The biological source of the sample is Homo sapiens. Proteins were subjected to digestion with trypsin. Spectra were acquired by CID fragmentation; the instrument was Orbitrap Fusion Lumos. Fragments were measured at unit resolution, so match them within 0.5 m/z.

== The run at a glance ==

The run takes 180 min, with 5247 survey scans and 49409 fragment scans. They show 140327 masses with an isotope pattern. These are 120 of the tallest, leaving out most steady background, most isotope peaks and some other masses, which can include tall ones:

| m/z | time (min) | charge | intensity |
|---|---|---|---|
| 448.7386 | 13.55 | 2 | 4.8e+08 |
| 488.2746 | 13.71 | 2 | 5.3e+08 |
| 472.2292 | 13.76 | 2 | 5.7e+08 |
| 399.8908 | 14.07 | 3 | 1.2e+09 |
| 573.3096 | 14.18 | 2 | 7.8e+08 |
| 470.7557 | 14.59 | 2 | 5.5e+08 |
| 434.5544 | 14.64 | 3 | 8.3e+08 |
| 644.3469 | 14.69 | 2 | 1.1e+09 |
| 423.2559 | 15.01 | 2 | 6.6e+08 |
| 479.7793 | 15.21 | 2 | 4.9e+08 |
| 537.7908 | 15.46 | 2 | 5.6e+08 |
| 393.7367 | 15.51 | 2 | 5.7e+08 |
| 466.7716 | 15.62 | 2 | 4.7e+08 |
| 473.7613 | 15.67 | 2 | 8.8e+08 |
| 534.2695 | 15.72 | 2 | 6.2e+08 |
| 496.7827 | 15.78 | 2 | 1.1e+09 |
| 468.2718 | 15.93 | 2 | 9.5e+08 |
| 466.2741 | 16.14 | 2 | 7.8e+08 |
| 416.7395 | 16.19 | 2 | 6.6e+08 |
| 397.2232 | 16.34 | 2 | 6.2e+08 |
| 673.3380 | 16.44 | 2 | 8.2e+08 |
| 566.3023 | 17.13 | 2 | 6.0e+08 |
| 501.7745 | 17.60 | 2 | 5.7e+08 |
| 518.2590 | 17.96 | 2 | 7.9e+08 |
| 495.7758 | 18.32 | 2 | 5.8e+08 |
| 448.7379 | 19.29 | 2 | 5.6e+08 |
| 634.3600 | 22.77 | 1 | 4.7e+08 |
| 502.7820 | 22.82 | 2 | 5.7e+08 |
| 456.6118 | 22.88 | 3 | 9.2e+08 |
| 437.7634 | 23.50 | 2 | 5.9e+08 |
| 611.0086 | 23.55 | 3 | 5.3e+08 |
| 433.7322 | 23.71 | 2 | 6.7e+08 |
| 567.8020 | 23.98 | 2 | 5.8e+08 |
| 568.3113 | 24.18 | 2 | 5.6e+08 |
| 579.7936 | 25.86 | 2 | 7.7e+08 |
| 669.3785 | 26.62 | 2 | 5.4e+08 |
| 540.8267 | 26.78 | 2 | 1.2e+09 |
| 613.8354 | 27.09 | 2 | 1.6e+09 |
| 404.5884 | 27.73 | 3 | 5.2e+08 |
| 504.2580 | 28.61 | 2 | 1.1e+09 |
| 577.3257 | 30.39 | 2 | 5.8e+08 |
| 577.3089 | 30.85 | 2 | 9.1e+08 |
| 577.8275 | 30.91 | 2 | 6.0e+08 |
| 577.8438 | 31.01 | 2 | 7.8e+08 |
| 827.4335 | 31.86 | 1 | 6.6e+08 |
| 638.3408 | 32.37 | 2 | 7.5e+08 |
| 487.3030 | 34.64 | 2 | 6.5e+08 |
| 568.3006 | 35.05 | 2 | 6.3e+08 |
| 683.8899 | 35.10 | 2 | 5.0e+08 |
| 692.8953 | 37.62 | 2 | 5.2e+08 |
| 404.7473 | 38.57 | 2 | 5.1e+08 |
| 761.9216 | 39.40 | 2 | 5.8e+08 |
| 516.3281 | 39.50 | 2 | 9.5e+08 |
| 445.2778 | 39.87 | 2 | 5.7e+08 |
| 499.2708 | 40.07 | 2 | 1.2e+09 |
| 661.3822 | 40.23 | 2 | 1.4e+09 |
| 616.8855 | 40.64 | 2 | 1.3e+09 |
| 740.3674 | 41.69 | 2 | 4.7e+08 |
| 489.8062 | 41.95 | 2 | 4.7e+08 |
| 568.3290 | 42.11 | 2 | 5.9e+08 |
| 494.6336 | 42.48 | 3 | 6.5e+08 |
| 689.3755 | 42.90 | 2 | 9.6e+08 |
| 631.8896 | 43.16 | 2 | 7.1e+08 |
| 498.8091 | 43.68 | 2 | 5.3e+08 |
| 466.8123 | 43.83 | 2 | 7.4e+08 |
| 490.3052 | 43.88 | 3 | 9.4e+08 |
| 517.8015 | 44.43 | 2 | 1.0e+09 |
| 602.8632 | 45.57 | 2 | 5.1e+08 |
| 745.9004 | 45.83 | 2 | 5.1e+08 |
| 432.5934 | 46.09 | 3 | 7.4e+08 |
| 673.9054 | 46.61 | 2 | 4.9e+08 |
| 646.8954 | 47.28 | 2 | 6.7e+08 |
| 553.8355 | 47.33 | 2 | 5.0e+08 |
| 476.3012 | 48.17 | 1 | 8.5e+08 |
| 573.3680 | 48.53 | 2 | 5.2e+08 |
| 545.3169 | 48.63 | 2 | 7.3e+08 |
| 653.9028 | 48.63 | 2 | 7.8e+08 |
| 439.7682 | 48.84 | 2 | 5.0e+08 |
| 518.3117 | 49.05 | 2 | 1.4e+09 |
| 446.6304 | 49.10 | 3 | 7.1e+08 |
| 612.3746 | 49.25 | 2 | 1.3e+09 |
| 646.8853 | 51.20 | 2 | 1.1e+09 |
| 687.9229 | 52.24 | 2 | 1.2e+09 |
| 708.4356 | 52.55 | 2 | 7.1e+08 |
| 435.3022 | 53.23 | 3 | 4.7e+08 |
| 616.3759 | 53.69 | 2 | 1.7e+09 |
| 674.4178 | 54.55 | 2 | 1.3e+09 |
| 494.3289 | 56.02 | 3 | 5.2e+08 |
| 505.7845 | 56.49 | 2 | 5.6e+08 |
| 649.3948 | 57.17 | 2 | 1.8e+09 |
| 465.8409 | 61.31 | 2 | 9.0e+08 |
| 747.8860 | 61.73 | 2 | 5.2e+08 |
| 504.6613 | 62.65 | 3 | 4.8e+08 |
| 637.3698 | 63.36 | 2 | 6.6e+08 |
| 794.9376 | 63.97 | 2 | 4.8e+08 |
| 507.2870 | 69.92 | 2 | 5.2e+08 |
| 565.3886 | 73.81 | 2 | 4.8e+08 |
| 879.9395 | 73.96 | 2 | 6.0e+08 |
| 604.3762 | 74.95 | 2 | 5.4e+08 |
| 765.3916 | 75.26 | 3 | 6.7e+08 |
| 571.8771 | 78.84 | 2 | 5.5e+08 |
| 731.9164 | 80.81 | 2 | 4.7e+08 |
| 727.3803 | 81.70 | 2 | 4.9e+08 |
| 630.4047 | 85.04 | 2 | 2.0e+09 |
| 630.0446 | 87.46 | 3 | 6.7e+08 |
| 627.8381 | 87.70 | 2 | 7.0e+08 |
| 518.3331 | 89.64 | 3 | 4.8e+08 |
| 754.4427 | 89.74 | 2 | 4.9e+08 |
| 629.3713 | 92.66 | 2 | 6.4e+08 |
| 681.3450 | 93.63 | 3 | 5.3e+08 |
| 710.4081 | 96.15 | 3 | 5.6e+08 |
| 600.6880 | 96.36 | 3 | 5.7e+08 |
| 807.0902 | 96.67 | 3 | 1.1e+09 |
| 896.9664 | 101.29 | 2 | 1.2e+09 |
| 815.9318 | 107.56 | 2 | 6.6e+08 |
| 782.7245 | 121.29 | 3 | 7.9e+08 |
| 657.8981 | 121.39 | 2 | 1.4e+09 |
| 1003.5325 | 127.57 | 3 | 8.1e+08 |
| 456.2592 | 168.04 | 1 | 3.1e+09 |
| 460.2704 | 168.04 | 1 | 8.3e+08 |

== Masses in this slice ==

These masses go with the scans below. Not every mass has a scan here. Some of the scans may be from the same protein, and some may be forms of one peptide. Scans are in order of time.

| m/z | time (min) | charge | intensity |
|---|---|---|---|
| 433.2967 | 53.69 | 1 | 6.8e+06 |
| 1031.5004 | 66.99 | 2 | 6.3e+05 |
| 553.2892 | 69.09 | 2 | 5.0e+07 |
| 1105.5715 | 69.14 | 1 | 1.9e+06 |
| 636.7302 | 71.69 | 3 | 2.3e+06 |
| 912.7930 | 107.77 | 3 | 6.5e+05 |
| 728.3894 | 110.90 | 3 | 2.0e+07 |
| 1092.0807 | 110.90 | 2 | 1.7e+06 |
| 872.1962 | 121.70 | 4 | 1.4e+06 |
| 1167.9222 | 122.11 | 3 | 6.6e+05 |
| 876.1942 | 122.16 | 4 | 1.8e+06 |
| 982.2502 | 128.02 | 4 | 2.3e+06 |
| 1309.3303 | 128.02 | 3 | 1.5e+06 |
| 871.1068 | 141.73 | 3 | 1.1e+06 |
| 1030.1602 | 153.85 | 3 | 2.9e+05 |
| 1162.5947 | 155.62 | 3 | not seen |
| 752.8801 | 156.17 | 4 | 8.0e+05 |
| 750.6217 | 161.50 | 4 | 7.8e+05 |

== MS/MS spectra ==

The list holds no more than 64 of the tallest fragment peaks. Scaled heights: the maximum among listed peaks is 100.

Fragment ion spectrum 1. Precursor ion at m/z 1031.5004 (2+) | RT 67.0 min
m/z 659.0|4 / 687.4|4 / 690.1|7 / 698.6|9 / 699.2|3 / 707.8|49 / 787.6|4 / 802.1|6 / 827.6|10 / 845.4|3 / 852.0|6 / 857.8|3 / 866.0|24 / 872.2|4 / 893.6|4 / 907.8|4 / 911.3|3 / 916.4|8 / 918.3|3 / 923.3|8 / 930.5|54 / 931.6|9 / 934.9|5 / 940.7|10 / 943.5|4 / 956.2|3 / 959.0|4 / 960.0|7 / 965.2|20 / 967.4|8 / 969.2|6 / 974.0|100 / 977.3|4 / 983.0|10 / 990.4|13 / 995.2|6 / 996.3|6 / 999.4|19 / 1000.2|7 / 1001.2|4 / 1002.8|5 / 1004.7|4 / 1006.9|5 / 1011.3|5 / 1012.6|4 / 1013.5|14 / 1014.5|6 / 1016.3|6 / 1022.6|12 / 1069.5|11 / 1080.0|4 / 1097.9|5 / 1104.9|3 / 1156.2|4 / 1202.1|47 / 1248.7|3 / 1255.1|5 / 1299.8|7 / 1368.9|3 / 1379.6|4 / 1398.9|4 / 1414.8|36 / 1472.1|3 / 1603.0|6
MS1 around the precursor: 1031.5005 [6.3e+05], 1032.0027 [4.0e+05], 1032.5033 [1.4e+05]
Best candidate: (+229.16)-RQLAELETEDGMQESP
Certainty: firm
Also possible: -
Peak labels: b(15)^2 = 974.0 | b(14)^2 = 930.5 | b(10)^2 = 707.8 | b(10) = 1414.8 | b(13)^2 = 866.0 | precursor-H2O^2 = 1022.6 | b(7) = 1069.5 | b(6) = 940.7 | b(5) = 827.6 | b(4) = 698.6 | b(9) = 1299.8

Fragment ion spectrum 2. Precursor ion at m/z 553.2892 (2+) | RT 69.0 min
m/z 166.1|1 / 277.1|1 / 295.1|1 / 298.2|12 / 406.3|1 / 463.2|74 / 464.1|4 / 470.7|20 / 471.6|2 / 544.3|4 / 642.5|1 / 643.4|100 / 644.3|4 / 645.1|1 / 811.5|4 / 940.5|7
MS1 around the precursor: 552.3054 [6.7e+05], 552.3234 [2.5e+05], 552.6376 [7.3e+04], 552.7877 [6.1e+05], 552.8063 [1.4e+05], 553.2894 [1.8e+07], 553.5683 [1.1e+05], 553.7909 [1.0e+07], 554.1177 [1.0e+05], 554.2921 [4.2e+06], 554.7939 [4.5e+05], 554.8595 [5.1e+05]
Best candidate: (+229.16)-GEAGVPAEF
Certainty: firm
Also possible: -
Peak labels: b(5) = 643.4 | y(4) = 463.2 | b(8) = 940.5 | b(5) isotope = 644.3 | y(4) isotope = 464.1 | b(7) = 811.5 | y(1) = 166.1 | y(2)-H2O = 277.1 | y(2) = 295.1

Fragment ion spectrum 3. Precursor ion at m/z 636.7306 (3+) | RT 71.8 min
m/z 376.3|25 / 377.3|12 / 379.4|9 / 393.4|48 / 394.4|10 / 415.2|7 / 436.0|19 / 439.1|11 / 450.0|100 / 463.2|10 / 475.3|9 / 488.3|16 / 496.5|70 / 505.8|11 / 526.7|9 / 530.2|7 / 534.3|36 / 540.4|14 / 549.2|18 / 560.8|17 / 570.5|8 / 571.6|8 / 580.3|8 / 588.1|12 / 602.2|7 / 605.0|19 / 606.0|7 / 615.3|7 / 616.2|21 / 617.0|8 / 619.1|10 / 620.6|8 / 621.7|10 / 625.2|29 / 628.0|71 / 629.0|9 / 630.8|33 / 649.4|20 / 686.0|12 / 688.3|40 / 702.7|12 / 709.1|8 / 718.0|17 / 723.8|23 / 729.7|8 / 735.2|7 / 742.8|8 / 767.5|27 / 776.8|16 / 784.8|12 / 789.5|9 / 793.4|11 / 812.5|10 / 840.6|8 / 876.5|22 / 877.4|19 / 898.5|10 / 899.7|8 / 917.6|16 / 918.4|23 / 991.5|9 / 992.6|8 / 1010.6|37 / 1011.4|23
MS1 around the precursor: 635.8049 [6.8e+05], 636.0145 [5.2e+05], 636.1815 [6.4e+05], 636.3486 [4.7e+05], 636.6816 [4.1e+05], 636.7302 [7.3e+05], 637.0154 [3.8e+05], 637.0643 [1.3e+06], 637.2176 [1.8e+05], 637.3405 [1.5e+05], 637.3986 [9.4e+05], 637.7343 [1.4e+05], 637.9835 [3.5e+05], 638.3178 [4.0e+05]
Best candidate: (+229.16)-VK(+229.16)VLPTYDASK(+229.16)
Certainty: firm
Also possible: -
Peak labels: b(4)^2 = 450.0 | b(3)^2 = 393.4 | b(8)^2 = 688.3 | y(7) = 1010.6 | y(3) = 534.3 | y(1) = 376.3 | y(7) isotope = 1011.4 | b(9)^2 = 723.8 | y(4) = 649.4 | b(6)^2 = 549.2 | y(7)^2 = 505.8 | y(2) = 463.2 | y(5) = 812.5

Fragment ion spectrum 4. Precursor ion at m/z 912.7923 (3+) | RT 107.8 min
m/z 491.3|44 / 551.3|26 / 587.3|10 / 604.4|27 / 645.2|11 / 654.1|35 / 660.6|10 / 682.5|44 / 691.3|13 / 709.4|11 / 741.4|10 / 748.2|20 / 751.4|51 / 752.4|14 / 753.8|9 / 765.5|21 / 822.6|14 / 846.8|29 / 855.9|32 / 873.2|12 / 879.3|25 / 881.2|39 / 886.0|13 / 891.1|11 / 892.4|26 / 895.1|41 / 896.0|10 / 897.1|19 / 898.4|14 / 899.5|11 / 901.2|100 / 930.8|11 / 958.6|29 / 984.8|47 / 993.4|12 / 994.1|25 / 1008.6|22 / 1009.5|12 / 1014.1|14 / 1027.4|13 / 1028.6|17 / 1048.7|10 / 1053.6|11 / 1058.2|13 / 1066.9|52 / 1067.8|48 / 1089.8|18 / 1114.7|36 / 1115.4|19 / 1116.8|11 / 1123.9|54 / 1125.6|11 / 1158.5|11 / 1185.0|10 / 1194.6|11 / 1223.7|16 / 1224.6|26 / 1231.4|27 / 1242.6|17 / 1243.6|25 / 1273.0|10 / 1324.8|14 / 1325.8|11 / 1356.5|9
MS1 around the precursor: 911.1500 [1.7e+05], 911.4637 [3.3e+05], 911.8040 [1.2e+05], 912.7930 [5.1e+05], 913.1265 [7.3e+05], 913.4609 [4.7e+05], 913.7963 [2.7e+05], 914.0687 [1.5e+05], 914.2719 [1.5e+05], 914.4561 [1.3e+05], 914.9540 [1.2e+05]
Best candidate: (+229.16)-SAYGTGLEGGTTGIQSEFFINTTR
Certainty: firm
Also possible: -
Peak labels: b(20)^2 = 1123.9 | b(19)^2 = 1066.9 | y(6) = 751.4 | y(4) = 491.3 | b(13)-H2O^2 = 682.5 | b(20)-H2O^2 or y(9) = 1114.7 | b(16)^2 = 855.9 | b(22)^2 = 1231.4 | y(5) = 604.4 | y(10)-H2O = 1224.6 | b(3) = 551.3 | b(8) = 1008.6 | b(14)^2 = 748.2 | y(10) = 1242.6 | b(11) = 1223.7 | b(12) = 1324.8 | y(6) isotope = 752.4 | y(7) = 898.4 | b(5)-H2O or b(13)^2 = 691.3 | y(8) = 1027.4 | b(18)^2 = 993.4 | b(5) = 709.4 | b(12) isotope = 1325.8 | y(5)-NH3 = 587.3

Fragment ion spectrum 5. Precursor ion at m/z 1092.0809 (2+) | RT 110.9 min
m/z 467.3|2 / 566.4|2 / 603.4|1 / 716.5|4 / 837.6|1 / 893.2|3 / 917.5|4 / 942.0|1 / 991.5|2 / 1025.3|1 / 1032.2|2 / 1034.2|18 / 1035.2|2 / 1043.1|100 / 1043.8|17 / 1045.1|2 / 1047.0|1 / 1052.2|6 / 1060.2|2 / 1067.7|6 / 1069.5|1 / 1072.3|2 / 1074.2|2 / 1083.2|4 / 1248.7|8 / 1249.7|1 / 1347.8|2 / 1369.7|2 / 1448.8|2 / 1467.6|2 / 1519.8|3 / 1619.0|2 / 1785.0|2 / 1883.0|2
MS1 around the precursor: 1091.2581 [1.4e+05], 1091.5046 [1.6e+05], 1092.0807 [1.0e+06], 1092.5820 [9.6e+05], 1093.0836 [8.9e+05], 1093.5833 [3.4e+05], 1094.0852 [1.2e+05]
Best candidate: (+229.16)-APS(+79.97)VATVGSIC(+57.02)DLNLK(+229.16)
Certainty: firm
Also possible: -
Peak labels: precursor-H3PO4^2 = 1043.1 | y(9) = 1248.7 | b(7)-H2O = 917.5 | y(4) = 716.5 | precursor-H2O^2 = 1083.2 | y(12) = 1519.8 | y(15)-H3PO4^2 = 893.2 | y(11) = 1448.8 | y(6) = 991.5 | y(15)-H3PO4 = 1785.0 | b(12)-H3PO4 = 1369.7 | y(13) = 1619.0 | b(12) = 1467.6 | b(4)-H3PO4 = 566.4 | b(3)-H3PO4 = 467.3 | y(9) isotope = 1249.7 | b(7)-H3PO4 = 837.6 | y(3) = 603.4

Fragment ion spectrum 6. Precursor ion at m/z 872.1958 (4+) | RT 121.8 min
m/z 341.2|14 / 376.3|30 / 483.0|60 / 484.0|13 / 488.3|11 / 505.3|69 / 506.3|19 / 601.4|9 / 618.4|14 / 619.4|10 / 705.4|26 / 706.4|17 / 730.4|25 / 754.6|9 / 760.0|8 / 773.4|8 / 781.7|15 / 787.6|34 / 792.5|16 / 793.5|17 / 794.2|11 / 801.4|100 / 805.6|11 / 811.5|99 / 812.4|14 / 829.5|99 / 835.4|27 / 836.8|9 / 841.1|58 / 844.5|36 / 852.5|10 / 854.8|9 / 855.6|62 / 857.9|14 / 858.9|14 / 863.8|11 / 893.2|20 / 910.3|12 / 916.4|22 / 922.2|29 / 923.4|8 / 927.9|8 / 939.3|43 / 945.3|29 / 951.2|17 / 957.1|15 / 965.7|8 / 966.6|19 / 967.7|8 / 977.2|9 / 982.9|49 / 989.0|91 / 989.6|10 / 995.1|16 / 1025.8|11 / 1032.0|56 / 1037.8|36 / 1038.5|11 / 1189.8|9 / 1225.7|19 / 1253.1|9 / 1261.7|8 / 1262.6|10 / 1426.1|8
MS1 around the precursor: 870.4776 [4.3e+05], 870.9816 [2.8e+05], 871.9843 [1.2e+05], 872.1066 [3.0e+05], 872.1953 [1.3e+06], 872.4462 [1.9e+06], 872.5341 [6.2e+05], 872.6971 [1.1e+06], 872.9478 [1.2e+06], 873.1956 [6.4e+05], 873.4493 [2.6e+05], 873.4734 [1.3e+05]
Best candidate: (+229.16)-EK(+229.16)LC(+47.98)YVALDFEQEMATAASSSSLEK(+229.16)
Certainty: fair
Also possible: -
Peak labels: a(3) = 801.4 | b(3)-H2O = 811.5 | b(3) = 829.5 | y(2) = 505.3 | y(1) = 376.3 | y(14)^2 = 835.4 | y(4) = 705.4 | y(2) isotope = 506.3 | y(7) = 966.6 | y(5) = 792.5 | b(3)-H2O isotope = 812.4 | y(3) = 618.4 | b(13)^2 = 1038.5 | y(2)-NH3 = 488.3 | y(3)-NH3 = 601.4 | b(16)^2 = 1189.8 | y(7) isotope = 967.7

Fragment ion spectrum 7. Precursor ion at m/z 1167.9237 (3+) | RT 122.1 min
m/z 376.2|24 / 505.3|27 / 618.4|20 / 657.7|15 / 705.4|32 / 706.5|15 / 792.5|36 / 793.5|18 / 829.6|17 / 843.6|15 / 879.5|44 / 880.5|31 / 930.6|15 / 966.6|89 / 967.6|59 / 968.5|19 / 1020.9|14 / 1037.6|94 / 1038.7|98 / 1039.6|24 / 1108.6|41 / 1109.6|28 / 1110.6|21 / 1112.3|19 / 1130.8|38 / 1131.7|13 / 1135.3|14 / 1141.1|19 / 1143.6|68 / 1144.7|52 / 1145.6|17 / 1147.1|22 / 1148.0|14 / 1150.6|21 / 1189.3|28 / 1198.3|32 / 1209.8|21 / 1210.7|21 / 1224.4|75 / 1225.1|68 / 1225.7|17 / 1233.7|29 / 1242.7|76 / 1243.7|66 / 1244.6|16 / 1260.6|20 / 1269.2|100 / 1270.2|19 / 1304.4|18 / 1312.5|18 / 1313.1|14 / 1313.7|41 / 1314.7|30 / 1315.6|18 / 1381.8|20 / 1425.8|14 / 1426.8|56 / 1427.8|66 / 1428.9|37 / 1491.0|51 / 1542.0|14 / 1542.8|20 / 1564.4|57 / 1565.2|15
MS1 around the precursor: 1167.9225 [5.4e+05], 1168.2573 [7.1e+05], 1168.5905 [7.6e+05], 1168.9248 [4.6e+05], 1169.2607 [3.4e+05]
Best candidate: (+229.16)-EK(+229.16)LC(+47.98)YVALDFEQEM(+15.99)ATAASSSSLEK(+229.16)
Certainty: good
Also possible: -
Peak labels: y(17)^2 = 1038.7 | y(8) = 1037.6 | y(7) = 966.6 | b(6) = 1242.7 | b(5) = 1143.6 | b(6) isotope = 1243.7 | y(12) = 1427.8 | y(7) isotope = 967.6 | b(8) = 1426.8 | b(5) isotope = 1144.7 | y(6) = 879.5 | b(7) = 1313.7 | y(9) = 1108.6 | y(19)^2 = 1130.8 | y(12) isotope = 1428.9 | y(5) = 792.5 | y(4) = 705.4 | y(6) isotope = 880.5 | b(7) isotope = 1314.7 | y(9) isotope = 1109.6 | y(2) = 505.3 | y(1) = 376.2 | b(15)^2 = 1147.1 | y(10) = 1209.8 | y(3) = 618.4 | b(19)^2 = 1312.5 | y(5) isotope = 793.5 | b(3) = 829.6 | b(6)-NH3 = 1225.7 | y(4) isotope = 706.5 | b(9) = 1542.0

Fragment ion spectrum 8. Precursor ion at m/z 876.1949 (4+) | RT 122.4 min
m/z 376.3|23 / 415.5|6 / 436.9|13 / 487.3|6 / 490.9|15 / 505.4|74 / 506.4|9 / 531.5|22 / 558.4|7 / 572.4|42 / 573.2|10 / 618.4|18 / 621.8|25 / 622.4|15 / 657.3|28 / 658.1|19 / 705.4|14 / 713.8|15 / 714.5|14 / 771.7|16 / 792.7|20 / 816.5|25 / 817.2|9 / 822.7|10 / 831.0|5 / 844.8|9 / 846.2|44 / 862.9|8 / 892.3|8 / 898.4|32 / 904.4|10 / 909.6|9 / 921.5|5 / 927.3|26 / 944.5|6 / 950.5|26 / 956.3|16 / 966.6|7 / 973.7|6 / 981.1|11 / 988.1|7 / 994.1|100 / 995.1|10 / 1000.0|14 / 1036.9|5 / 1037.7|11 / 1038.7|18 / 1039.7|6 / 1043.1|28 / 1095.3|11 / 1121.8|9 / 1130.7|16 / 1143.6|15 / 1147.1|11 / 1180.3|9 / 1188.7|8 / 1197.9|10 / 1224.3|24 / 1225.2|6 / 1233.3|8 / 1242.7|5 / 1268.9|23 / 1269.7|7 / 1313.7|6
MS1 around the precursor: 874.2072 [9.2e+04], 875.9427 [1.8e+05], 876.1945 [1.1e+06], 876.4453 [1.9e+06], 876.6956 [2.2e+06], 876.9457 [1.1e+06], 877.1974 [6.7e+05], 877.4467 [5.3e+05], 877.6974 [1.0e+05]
The same neutral mass as scan 7, in a different charge state and at about the same time. The peaks in common include scan 7's y(1), y(2), y(3), y(4), y(7), y(8), y(17)^2 and y(19)^2.
Best candidate: (+229.16)-EK(+229.16)LC(+47.98)YVALDFEQEM(+15.99)ATAASSSSLEK(+229.16)
Certainty: good
Also possible: -
Peak labels: y(2) = 505.4 | b(5)^2 = 572.4 | y(15)-H2O^2 = 898.4 | b(7)^2 = 657.3 | b(6)^2 = 621.8 | b(17)-H2O^2 = 1224.3 | b(18)^2 = 1268.9 | y(1) = 376.3 | y(3) = 618.4 | y(17)^2 = 1038.7 | b(9)^2 = 771.7 | y(19)^2 = 1130.7 | b(4)^2 = 490.9 | b(5) = 1143.6 | y(4) = 705.4 | y(18)^2 = 1095.3 | y(8) = 1037.7 | b(15)^2 = 1147.1 | y(16)^2 = 981.1 | b(16)^2 = 1197.9 | y(20)^2 = 1180.3 | y(2) isotope = 506.4 | b(11)^2 = 909.6 | b(17)^2 = 1233.3 | b(16)-H2O^2 = 1188.7 | y(7) = 966.6 | b(7) = 1313.7 | b(3)^2 = 415.5 | b(12)^2 = 973.7 | y(2)-H2O = 487.3 | b(6) = 1242.7

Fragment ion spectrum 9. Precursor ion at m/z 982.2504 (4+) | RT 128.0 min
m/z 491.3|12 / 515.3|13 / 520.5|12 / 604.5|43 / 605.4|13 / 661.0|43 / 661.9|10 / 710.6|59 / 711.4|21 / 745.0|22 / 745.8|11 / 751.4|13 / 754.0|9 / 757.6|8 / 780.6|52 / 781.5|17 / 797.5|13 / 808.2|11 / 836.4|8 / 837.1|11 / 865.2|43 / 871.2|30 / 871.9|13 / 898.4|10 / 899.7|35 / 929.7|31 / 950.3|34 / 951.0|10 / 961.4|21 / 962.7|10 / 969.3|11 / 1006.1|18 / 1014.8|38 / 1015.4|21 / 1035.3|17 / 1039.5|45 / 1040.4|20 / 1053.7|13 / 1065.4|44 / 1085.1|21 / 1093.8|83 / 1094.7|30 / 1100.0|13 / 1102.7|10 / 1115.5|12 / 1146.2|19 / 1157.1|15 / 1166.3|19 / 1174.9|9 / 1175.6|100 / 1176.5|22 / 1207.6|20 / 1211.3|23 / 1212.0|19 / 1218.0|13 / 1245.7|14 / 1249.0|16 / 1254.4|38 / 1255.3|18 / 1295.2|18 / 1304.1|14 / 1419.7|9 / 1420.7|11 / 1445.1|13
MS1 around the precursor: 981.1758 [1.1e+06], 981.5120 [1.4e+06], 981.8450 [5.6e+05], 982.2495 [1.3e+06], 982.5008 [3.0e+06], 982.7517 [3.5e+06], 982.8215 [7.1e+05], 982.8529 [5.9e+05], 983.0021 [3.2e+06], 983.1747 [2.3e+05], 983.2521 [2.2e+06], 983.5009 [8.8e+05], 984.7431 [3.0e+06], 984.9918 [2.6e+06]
Compared with scan 4, this peptide measures about 1189.62 Da heavier. The peaks in common include that scan's y(4), y(5), y(6) and y(7).
Best candidate: (+229.16)-VGEPGQAGNPALVSAYGTGLEGGTTGIQSEFFINTTR
Certainty: firm
Also possible: -
Peak labels: y(21)^2 = 1093.8 | b(13)^2 = 710.6 | b(9) = 1039.5 | y(20)^2 = 1065.4 | y(16)^2 = 865.2 | b(12)^2 = 661.0 | y(5) = 604.5 | y(24)^2 = 1254.4 | y(19)^2 = 1014.8 | b(18)^2 = 950.3 | y(17)^2 = 929.7 | b(9) isotope = 1040.4 | b(11) = 1207.6 | b(20)^2 = 1035.3 | y(25)^2 = 1304.1 | b(6) = 797.5 | b(3) = 515.3 | y(5) isotope = 605.4 | y(6) = 751.4 | y(4) = 491.3 | y(7) = 898.4 | b(13) = 1419.7 | y(13)^2 = 757.6 | y(15)^2 = 836.4

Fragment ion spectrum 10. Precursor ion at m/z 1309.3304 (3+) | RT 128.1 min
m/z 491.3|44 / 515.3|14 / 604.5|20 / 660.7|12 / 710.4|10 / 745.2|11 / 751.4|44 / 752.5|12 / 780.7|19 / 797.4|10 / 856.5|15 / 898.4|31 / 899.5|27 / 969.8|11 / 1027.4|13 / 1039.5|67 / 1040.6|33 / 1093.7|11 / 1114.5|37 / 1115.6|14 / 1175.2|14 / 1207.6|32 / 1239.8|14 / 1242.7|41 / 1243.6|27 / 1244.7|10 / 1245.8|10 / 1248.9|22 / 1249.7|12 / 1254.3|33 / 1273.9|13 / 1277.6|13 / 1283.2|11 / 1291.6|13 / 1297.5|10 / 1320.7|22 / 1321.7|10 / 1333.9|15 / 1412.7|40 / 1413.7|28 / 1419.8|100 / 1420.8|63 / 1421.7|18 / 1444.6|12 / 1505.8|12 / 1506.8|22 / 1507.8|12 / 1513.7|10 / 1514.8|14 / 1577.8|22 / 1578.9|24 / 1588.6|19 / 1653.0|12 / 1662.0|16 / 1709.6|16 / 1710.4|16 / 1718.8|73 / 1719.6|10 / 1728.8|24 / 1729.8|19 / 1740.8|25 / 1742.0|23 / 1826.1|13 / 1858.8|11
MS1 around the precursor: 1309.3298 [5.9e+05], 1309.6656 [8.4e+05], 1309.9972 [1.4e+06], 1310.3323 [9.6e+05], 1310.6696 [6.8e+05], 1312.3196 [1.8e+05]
The same neutral mass as scan 9, in a different charge state and at about the same time. The peaks in common include that scan's b(9), b(11), b(13), y(4), y(6), y(7), y(21)^2 and y(24)^2.
Best candidate: (+229.16)-VGEPGQAGNPALVSAYGTGLEGGTTGIQSEFFINTTR
Certainty: firm
Also possible: -
Peak labels: b(13) = 1419.8 | b(33)^2 = 1718.8 | b(9) = 1039.5 | b(13) isotope = 1420.8 | y(4) = 491.3 | y(6) = 751.4 | y(10) = 1242.7 | y(12) = 1412.7 | y(9) = 1114.5 | b(9) isotope = 1040.6 | y(24)^2 = 1254.3 | b(11) = 1207.6 | y(7) = 898.4 | y(12) isotope = 1413.7 | y(10) isotope = 1243.6 | b(16) = 1740.8 | y(16) = 1728.8 | b(15) isotope = 1578.9 | b(16) isotope = 1742.0 | b(14) = 1506.8 | b(15) = 1577.8 | b(12) = 1320.7 | y(5) or b(11)^2 = 604.5 | b(31)^2 = 1588.6 | y(16) isotope = 1729.8 | b(32)^2 = 1662.0 | b(27)-H2O^2 = 1333.9 | b(30)^2 = 1514.8 | b(3) = 515.3 | y(22)^2 = 1175.2 | y(9) isotope = 1115.6 | y(8) = 1027.4 | b(35)^2 = 1826.1 | b(30)-H2O^2 = 1505.8 | b(32)-H2O^2 = 1653.0 | b(14) isotope = 1507.8 | y(6) isotope = 752.5 | y(28)^2 = 1444.6 | y(21)^2 = 1093.7 | b(12) isotope = 1321.7 | y(13) = 1513.7 | b(6) = 797.4

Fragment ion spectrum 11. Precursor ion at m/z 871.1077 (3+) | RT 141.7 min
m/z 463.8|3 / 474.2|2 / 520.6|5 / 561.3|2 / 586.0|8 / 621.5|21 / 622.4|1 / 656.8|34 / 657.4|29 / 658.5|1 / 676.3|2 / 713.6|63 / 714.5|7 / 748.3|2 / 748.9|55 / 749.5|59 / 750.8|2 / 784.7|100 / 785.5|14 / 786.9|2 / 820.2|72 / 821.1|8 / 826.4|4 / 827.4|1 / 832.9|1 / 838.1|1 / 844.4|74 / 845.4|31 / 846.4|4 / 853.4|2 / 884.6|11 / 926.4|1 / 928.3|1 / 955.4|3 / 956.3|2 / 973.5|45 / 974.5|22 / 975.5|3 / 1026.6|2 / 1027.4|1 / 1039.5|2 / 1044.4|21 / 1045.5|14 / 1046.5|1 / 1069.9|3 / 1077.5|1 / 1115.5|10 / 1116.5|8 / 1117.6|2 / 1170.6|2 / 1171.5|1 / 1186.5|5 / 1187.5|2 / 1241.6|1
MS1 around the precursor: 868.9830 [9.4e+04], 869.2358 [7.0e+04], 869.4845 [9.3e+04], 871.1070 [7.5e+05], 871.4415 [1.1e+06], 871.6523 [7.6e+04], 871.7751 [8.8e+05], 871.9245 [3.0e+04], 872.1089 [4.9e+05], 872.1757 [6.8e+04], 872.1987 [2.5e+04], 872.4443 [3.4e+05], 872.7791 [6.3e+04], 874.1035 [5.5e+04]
Best candidate: (+229.16)-EPAPC(+57.02)AALMAALAAAEPADSGLER
Certainty: firm
Also possible: -
Peak labels: b(14)^2 = 784.7 | y(8) = 844.4 | b(15)^2 = 820.2 | b(12)^2 = 713.6 | b(13)^2 = 748.9 | y(9) = 973.5 | b(11)^2 = 656.8 | y(8) isotope = 845.4 | y(9) isotope = 974.5 | b(10)^2 = 621.5 | y(10) = 1044.4 | y(10) isotope = 1045.5 | b(16)^2 = 884.6 | y(11) = 1115.5 | y(11) isotope = 1116.5 | y(12) = 1186.5 | y(8)-H2O = 826.4 | b(7)^2 = 463.8 | y(9)-H2O = 955.4 | y(6) = 676.3 | y(12) isotope = 1187.5 | b(8) = 1039.5 | y(9)-H2O isotope = 956.3 | y(8)-H2O isotope = 827.4

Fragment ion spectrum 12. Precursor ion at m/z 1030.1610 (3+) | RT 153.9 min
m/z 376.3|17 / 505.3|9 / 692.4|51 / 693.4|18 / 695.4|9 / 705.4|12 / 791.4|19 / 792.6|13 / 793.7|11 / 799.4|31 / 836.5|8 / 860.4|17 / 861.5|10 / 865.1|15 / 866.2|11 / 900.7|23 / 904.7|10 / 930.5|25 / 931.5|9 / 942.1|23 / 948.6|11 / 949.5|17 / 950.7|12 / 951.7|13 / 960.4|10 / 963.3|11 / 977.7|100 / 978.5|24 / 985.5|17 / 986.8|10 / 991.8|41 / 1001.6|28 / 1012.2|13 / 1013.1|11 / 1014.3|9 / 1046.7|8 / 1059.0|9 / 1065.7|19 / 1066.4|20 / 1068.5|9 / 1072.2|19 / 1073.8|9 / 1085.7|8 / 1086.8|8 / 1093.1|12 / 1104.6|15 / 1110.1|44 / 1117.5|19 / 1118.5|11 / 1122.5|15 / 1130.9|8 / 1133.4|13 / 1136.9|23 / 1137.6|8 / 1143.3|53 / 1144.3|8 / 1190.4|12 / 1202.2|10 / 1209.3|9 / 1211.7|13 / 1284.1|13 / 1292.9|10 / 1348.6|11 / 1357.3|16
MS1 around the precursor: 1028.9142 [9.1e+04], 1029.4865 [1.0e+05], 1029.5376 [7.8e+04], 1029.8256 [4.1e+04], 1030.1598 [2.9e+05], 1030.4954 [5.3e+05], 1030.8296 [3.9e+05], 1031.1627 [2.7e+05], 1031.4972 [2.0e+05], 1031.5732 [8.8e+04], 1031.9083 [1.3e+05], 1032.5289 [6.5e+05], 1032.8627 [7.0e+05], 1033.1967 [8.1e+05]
Compared with scan 7, this peptide measures about 413.29 Da lighter. Shared peaks include that scan's y(1), y(2) and y(4).
Best candidate: (+229.16)-LC(+57.02)YVALDFEQEMATAASS(+79.97)SSLEK(+229.16)
Certainty: tentative
Also possible: (+229.16)-LC(+57.02)YVALDFEQEMATAASSS(+79.97)SLEK(+229.16), speculative; (+229.16)-LC(+57.02)YVALDFEQEMATAAS(+79.97)SSSLEK(+229.16), speculative
Peak labels for the first candidate: b(15)-H2O^2 = 977.7 | b(11)^2 = 799.4 | b(13)^2 = 900.7 | b(14)-H2O^2 = 942.1 | y(8) = 1117.5 | b(17)^2 = 1065.7 | y(1) = 376.3 | b(6) = 949.5 | b(22)^2 = 1357.3 | b(12)^2 = 865.1 | b(8) = 1211.7 | b(6) isotope = 950.7 | y(4) = 705.4 | y(8) isotope = 1118.5 | y(7)-H3PO4 = 948.6 | b(15)^2 = 986.8 | y(2) = 505.3 | y(7) or b(7)-H2O = 1046.7 | b(5) = 836.5

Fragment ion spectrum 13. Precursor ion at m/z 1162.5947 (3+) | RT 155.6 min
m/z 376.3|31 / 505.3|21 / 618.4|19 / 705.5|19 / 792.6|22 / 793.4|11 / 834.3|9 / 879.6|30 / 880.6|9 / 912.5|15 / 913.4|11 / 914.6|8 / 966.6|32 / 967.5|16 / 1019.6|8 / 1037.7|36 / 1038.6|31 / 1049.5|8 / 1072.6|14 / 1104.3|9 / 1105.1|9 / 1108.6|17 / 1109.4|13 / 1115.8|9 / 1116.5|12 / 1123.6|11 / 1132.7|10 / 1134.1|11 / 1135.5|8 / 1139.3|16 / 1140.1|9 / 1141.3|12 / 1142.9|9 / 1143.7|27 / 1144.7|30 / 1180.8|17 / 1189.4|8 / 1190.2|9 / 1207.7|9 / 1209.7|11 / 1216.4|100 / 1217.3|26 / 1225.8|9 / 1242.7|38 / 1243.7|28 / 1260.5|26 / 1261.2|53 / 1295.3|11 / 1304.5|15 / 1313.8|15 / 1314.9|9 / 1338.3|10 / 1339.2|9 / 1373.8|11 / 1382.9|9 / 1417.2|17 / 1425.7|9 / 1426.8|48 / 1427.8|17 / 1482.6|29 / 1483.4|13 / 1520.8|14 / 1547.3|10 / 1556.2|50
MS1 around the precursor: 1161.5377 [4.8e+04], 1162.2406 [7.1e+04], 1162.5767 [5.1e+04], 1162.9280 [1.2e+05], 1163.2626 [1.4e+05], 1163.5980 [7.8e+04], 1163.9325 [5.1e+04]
Compared with scan 7, this peptide measures about 15.99 Da lighter. The peaks in common include scan 7's y(3), y(4), y(5), y(6), y(7), y(8), y(9) and y(10). Shifted by that mass, divided by the ion's charge: that scan's b(15)^2 to 1139.3, b(19)^2 to 1304.5.
Best candidate: (+229.16)-EK(+229.16)LC(+47.98)YVALDFEQEMATAASSSSLEK(+229.16)
Certainty: fair
Also possible: -
Peak labels: b(17)-H2O^2 = 1216.4 | b(24)^2 = 1556.2 | b(8) = 1426.8 | b(6) = 1242.7 | y(8) = 1037.7 | y(7) = 966.6 | y(1) = 376.3 | y(6) = 879.6 | b(6) isotope = 1243.7 | b(5) = 1143.7 | b(18)^2 = 1260.5 | y(5) = 792.6 | y(2) = 505.3 | y(4) = 705.5 | y(3) = 618.4 | b(8) isotope = 1427.8 | y(9) = 1108.6 | b(16)-H2O^2 = 1180.8 | y(7) isotope = 967.5 | b(15)^2 = 1139.3 | b(19)^2 = 1304.5 | b(7) = 1313.8 | y(9) isotope = 1109.4 | y(5) isotope = 793.4 | b(19)-H2O^2 = 1295.3 | y(10) = 1209.7 | b(7) isotope = 1314.9 | b(22)-H2O^2 = 1425.7 | y(6) isotope = 880.6 | b(16)^2 = 1189.4 | y(8)-H2O = 1019.6

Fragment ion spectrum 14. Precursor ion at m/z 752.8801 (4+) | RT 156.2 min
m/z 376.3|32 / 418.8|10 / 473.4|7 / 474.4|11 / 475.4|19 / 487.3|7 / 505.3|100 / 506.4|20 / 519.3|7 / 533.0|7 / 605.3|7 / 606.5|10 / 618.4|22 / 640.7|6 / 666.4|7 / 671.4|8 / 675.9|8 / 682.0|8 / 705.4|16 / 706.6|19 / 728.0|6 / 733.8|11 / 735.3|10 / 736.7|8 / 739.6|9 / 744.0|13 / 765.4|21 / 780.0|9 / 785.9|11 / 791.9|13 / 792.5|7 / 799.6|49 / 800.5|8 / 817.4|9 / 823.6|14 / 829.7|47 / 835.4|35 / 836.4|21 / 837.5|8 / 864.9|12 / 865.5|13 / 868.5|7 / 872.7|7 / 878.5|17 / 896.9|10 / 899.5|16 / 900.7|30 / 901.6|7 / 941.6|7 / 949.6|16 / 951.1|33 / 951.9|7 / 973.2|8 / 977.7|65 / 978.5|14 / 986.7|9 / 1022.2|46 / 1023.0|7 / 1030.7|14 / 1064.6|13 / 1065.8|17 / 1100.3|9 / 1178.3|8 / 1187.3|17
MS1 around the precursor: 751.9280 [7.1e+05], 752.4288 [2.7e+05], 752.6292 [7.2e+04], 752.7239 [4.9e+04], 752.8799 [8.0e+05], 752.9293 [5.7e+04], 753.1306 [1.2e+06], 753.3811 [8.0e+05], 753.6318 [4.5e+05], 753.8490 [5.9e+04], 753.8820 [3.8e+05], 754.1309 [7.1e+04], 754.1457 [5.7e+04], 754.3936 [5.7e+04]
Compared with scan 7, this peptide measures about 493.26 Da lighter. Recurring here: that scan's y(1), y(2), y(3), y(4) and y(5). Moved by the same mass, divided by the ion's charge: scan 7's b(15)^2 to 900.7 (b(13)^2 here), b(19)^2 to 1065.8 (b(17)^2 here).
Best candidate: (+229.16)-LC(+57.02)YVALDFEQEMATAASSSSLEK(+229.16)
Certainty: firm
Also possible: -
Peak labels: y(2) = 505.3 | b(15)-H2O^2 = 977.7 | b(11)^2 = 799.6 | b(16)^2 = 1022.2 | y(14)^2 = 835.4 | b(14)^2 = 951.1 | y(1) = 376.3 | b(13)^2 = 900.7 | y(3) = 618.4 | b(4) = 765.4 | y(2) isotope = 506.4 | a(2) or b(6)^2 = 475.4 | y(12)^2 = 706.6 | b(17)^2 = 1065.8 | b(6) = 949.6 | y(4) = 705.4 | y(15)^2 = 899.5 | y(17)^2 = 1030.7 | b(7) = 1064.6 | b(12)^2 = 864.9 | b(15)^2 = 986.7 | y(16)^2 = 973.2 | y(2)-H2O = 487.3 | y(10)^2 = 605.3 | y(5) = 792.5 | y(8)^2 = 519.3 | b(3) = 666.4

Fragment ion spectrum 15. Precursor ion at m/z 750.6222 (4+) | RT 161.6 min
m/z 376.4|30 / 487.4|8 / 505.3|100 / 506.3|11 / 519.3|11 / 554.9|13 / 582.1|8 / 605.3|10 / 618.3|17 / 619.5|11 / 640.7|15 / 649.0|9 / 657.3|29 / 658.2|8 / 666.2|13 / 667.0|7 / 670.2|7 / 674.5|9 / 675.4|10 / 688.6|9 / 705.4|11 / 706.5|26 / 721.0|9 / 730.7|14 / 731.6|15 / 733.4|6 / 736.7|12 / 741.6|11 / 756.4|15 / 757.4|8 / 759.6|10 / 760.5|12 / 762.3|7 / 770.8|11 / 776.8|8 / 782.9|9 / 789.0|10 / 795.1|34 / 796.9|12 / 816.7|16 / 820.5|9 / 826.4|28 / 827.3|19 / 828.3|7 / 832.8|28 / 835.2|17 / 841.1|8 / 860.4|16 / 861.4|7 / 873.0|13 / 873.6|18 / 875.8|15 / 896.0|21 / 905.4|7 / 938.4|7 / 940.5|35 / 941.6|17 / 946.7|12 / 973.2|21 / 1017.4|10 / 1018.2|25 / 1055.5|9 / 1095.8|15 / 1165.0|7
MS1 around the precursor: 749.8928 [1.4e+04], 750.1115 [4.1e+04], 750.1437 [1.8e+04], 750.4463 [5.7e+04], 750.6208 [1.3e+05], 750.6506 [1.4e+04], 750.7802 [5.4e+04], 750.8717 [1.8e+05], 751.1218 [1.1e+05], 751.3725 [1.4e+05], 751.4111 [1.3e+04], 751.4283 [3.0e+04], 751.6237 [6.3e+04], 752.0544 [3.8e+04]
Compared with scan 14, this peptide measures about 9.03 Da lighter. Recurring here: that scan's y(1), y(2), y(3), y(4), y(10)^2, y(12)^2 and y(14)^2. Moved by the same mass, divided by the ion's charge: that scan's b(3) to 657.3, b(4) to 756.4, b(6) to 940.5, b(7) to 1055.5, b(11)^2 to 795.1.
Best candidate: (+229.16)-LC(+47.98)YVALDFEQEMATAASSSSLEK(+229.16)
Certainty: good
Also possible: -
Peak labels: y(2) = 505.3 | b(6) = 940.5 | b(11)^2 = 795.1 | y(1) = 376.4 | b(3) = 657.3 | y(12)^2 = 706.5 | y(16)^2 or b(15)-H2O^2 = 973.2 | b(13)^2 = 896.0 | y(3) = 618.3 | y(14)^2 = 835.2 | b(6) isotope = 941.6 | b(12)^2 = 860.4 | b(4) = 756.4 | y(9)^2 = 554.9 | y(2) isotope = 506.3 | y(13)^2 = 770.8 | y(4) = 705.4 | b(16)^2 = 1017.4 | y(10)^2 = 605.3 | b(7) = 1055.5 | b(4) isotope = 757.4 | b(3) isotope = 658.2 | y(2)-H2O = 487.4

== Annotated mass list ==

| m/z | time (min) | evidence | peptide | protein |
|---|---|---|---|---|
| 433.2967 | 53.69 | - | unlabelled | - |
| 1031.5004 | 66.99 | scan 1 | (+229.16)-RQLAELETEDGMQESP | MTMR9 |
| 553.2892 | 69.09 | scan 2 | (+229.16)-GEAGVPAEF | FLNB |
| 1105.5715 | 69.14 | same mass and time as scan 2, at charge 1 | (+229.16)-GEAGVPAEF | FLNB |
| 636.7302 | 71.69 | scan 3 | (+229.16)-VK(+229.16)VLPTYDASK(+229.16) | FLNB |
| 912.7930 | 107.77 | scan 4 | (+229.16)-SAYGTGLEGGTTGIQSEFFINTTR | FLNB |
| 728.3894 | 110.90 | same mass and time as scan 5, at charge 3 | (+229.16)-APS(+79.97)VATVGSIC(+57.02)DLNLK(+229.16) | FLNB |
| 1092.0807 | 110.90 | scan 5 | (+229.16)-APS(+79.97)VATVGSIC(+57.02)DLNLK(+229.16) | FLNB |
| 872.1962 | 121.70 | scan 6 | (+229.16)-EK(+229.16)LC(+47.98)YVALDFEQEMATAASSSSLEK(+229.16) (uncertain) | ACTG1 (or a close relative), if the peptide is right |
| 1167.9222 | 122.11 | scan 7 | (+229.16)-EK(+229.16)LC(+47.98)YVALDFEQEM(+15.99)ATAASSSSLEK(+229.16) | ACTG1 (or a close relative) |
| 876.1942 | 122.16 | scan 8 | (+229.16)-EK(+229.16)LC(+47.98)YVALDFEQEM(+15.99)ATAASSSSLEK(+229.16) | ACTG1 (or a close relative) |
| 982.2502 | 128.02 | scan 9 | (+229.16)-VGEPGQAGNPALVSAYGTGLEGGTTGIQSEFFINTTR | FLNB |
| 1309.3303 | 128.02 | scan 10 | (+229.16)-VGEPGQAGNPALVSAYGTGLEGGTTGIQSEFFINTTR | FLNB |
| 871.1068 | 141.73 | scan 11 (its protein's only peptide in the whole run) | (+229.16)-EPAPC(+57.02)AALMAALAAAEPADSGLER | HGH1 (rests on one peptide) |
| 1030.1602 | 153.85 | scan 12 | (+229.16)-LC(+57.02)YVALDFEQEMATAASS(+79.97)SSLEK(+229.16) (site uncertain) | ACTG1 (or a close relative) |
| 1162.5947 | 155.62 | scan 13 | (+229.16)-EK(+229.16)LC(+47.98)YVALDFEQEMATAASSSSLEK(+229.16) (uncertain) | ACTG1 (or a close relative), if the peptide is right |
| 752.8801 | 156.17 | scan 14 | (+229.16)-LC(+57.02)YVALDFEQEMATAASSSSLEK(+229.16) | ACTG1 (or a close relative) |
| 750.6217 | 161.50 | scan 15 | (+229.16)-LC(+47.98)YVALDFEQEMATAASSSSLEK(+229.16) | ACTG1 (or a close relative) |

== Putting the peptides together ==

- Scans 2, 3, 4, 5, 9 and 10: 5 peptides of Filamin-B (FLNB, O75369). These scans cover residues 1509-1519, 2105-2120, 2206-2214 and 2375-2411 of its 2602 residues.
- Scans 7, 8, 12, 14 and 15: 2 peptides of Actin, cytoplasmic 2 (ACTG1, P63261). These scans cover residues 214-238 of its 375 residues. Each could also come from a close relative. Scans 6 and 13 may belong here too.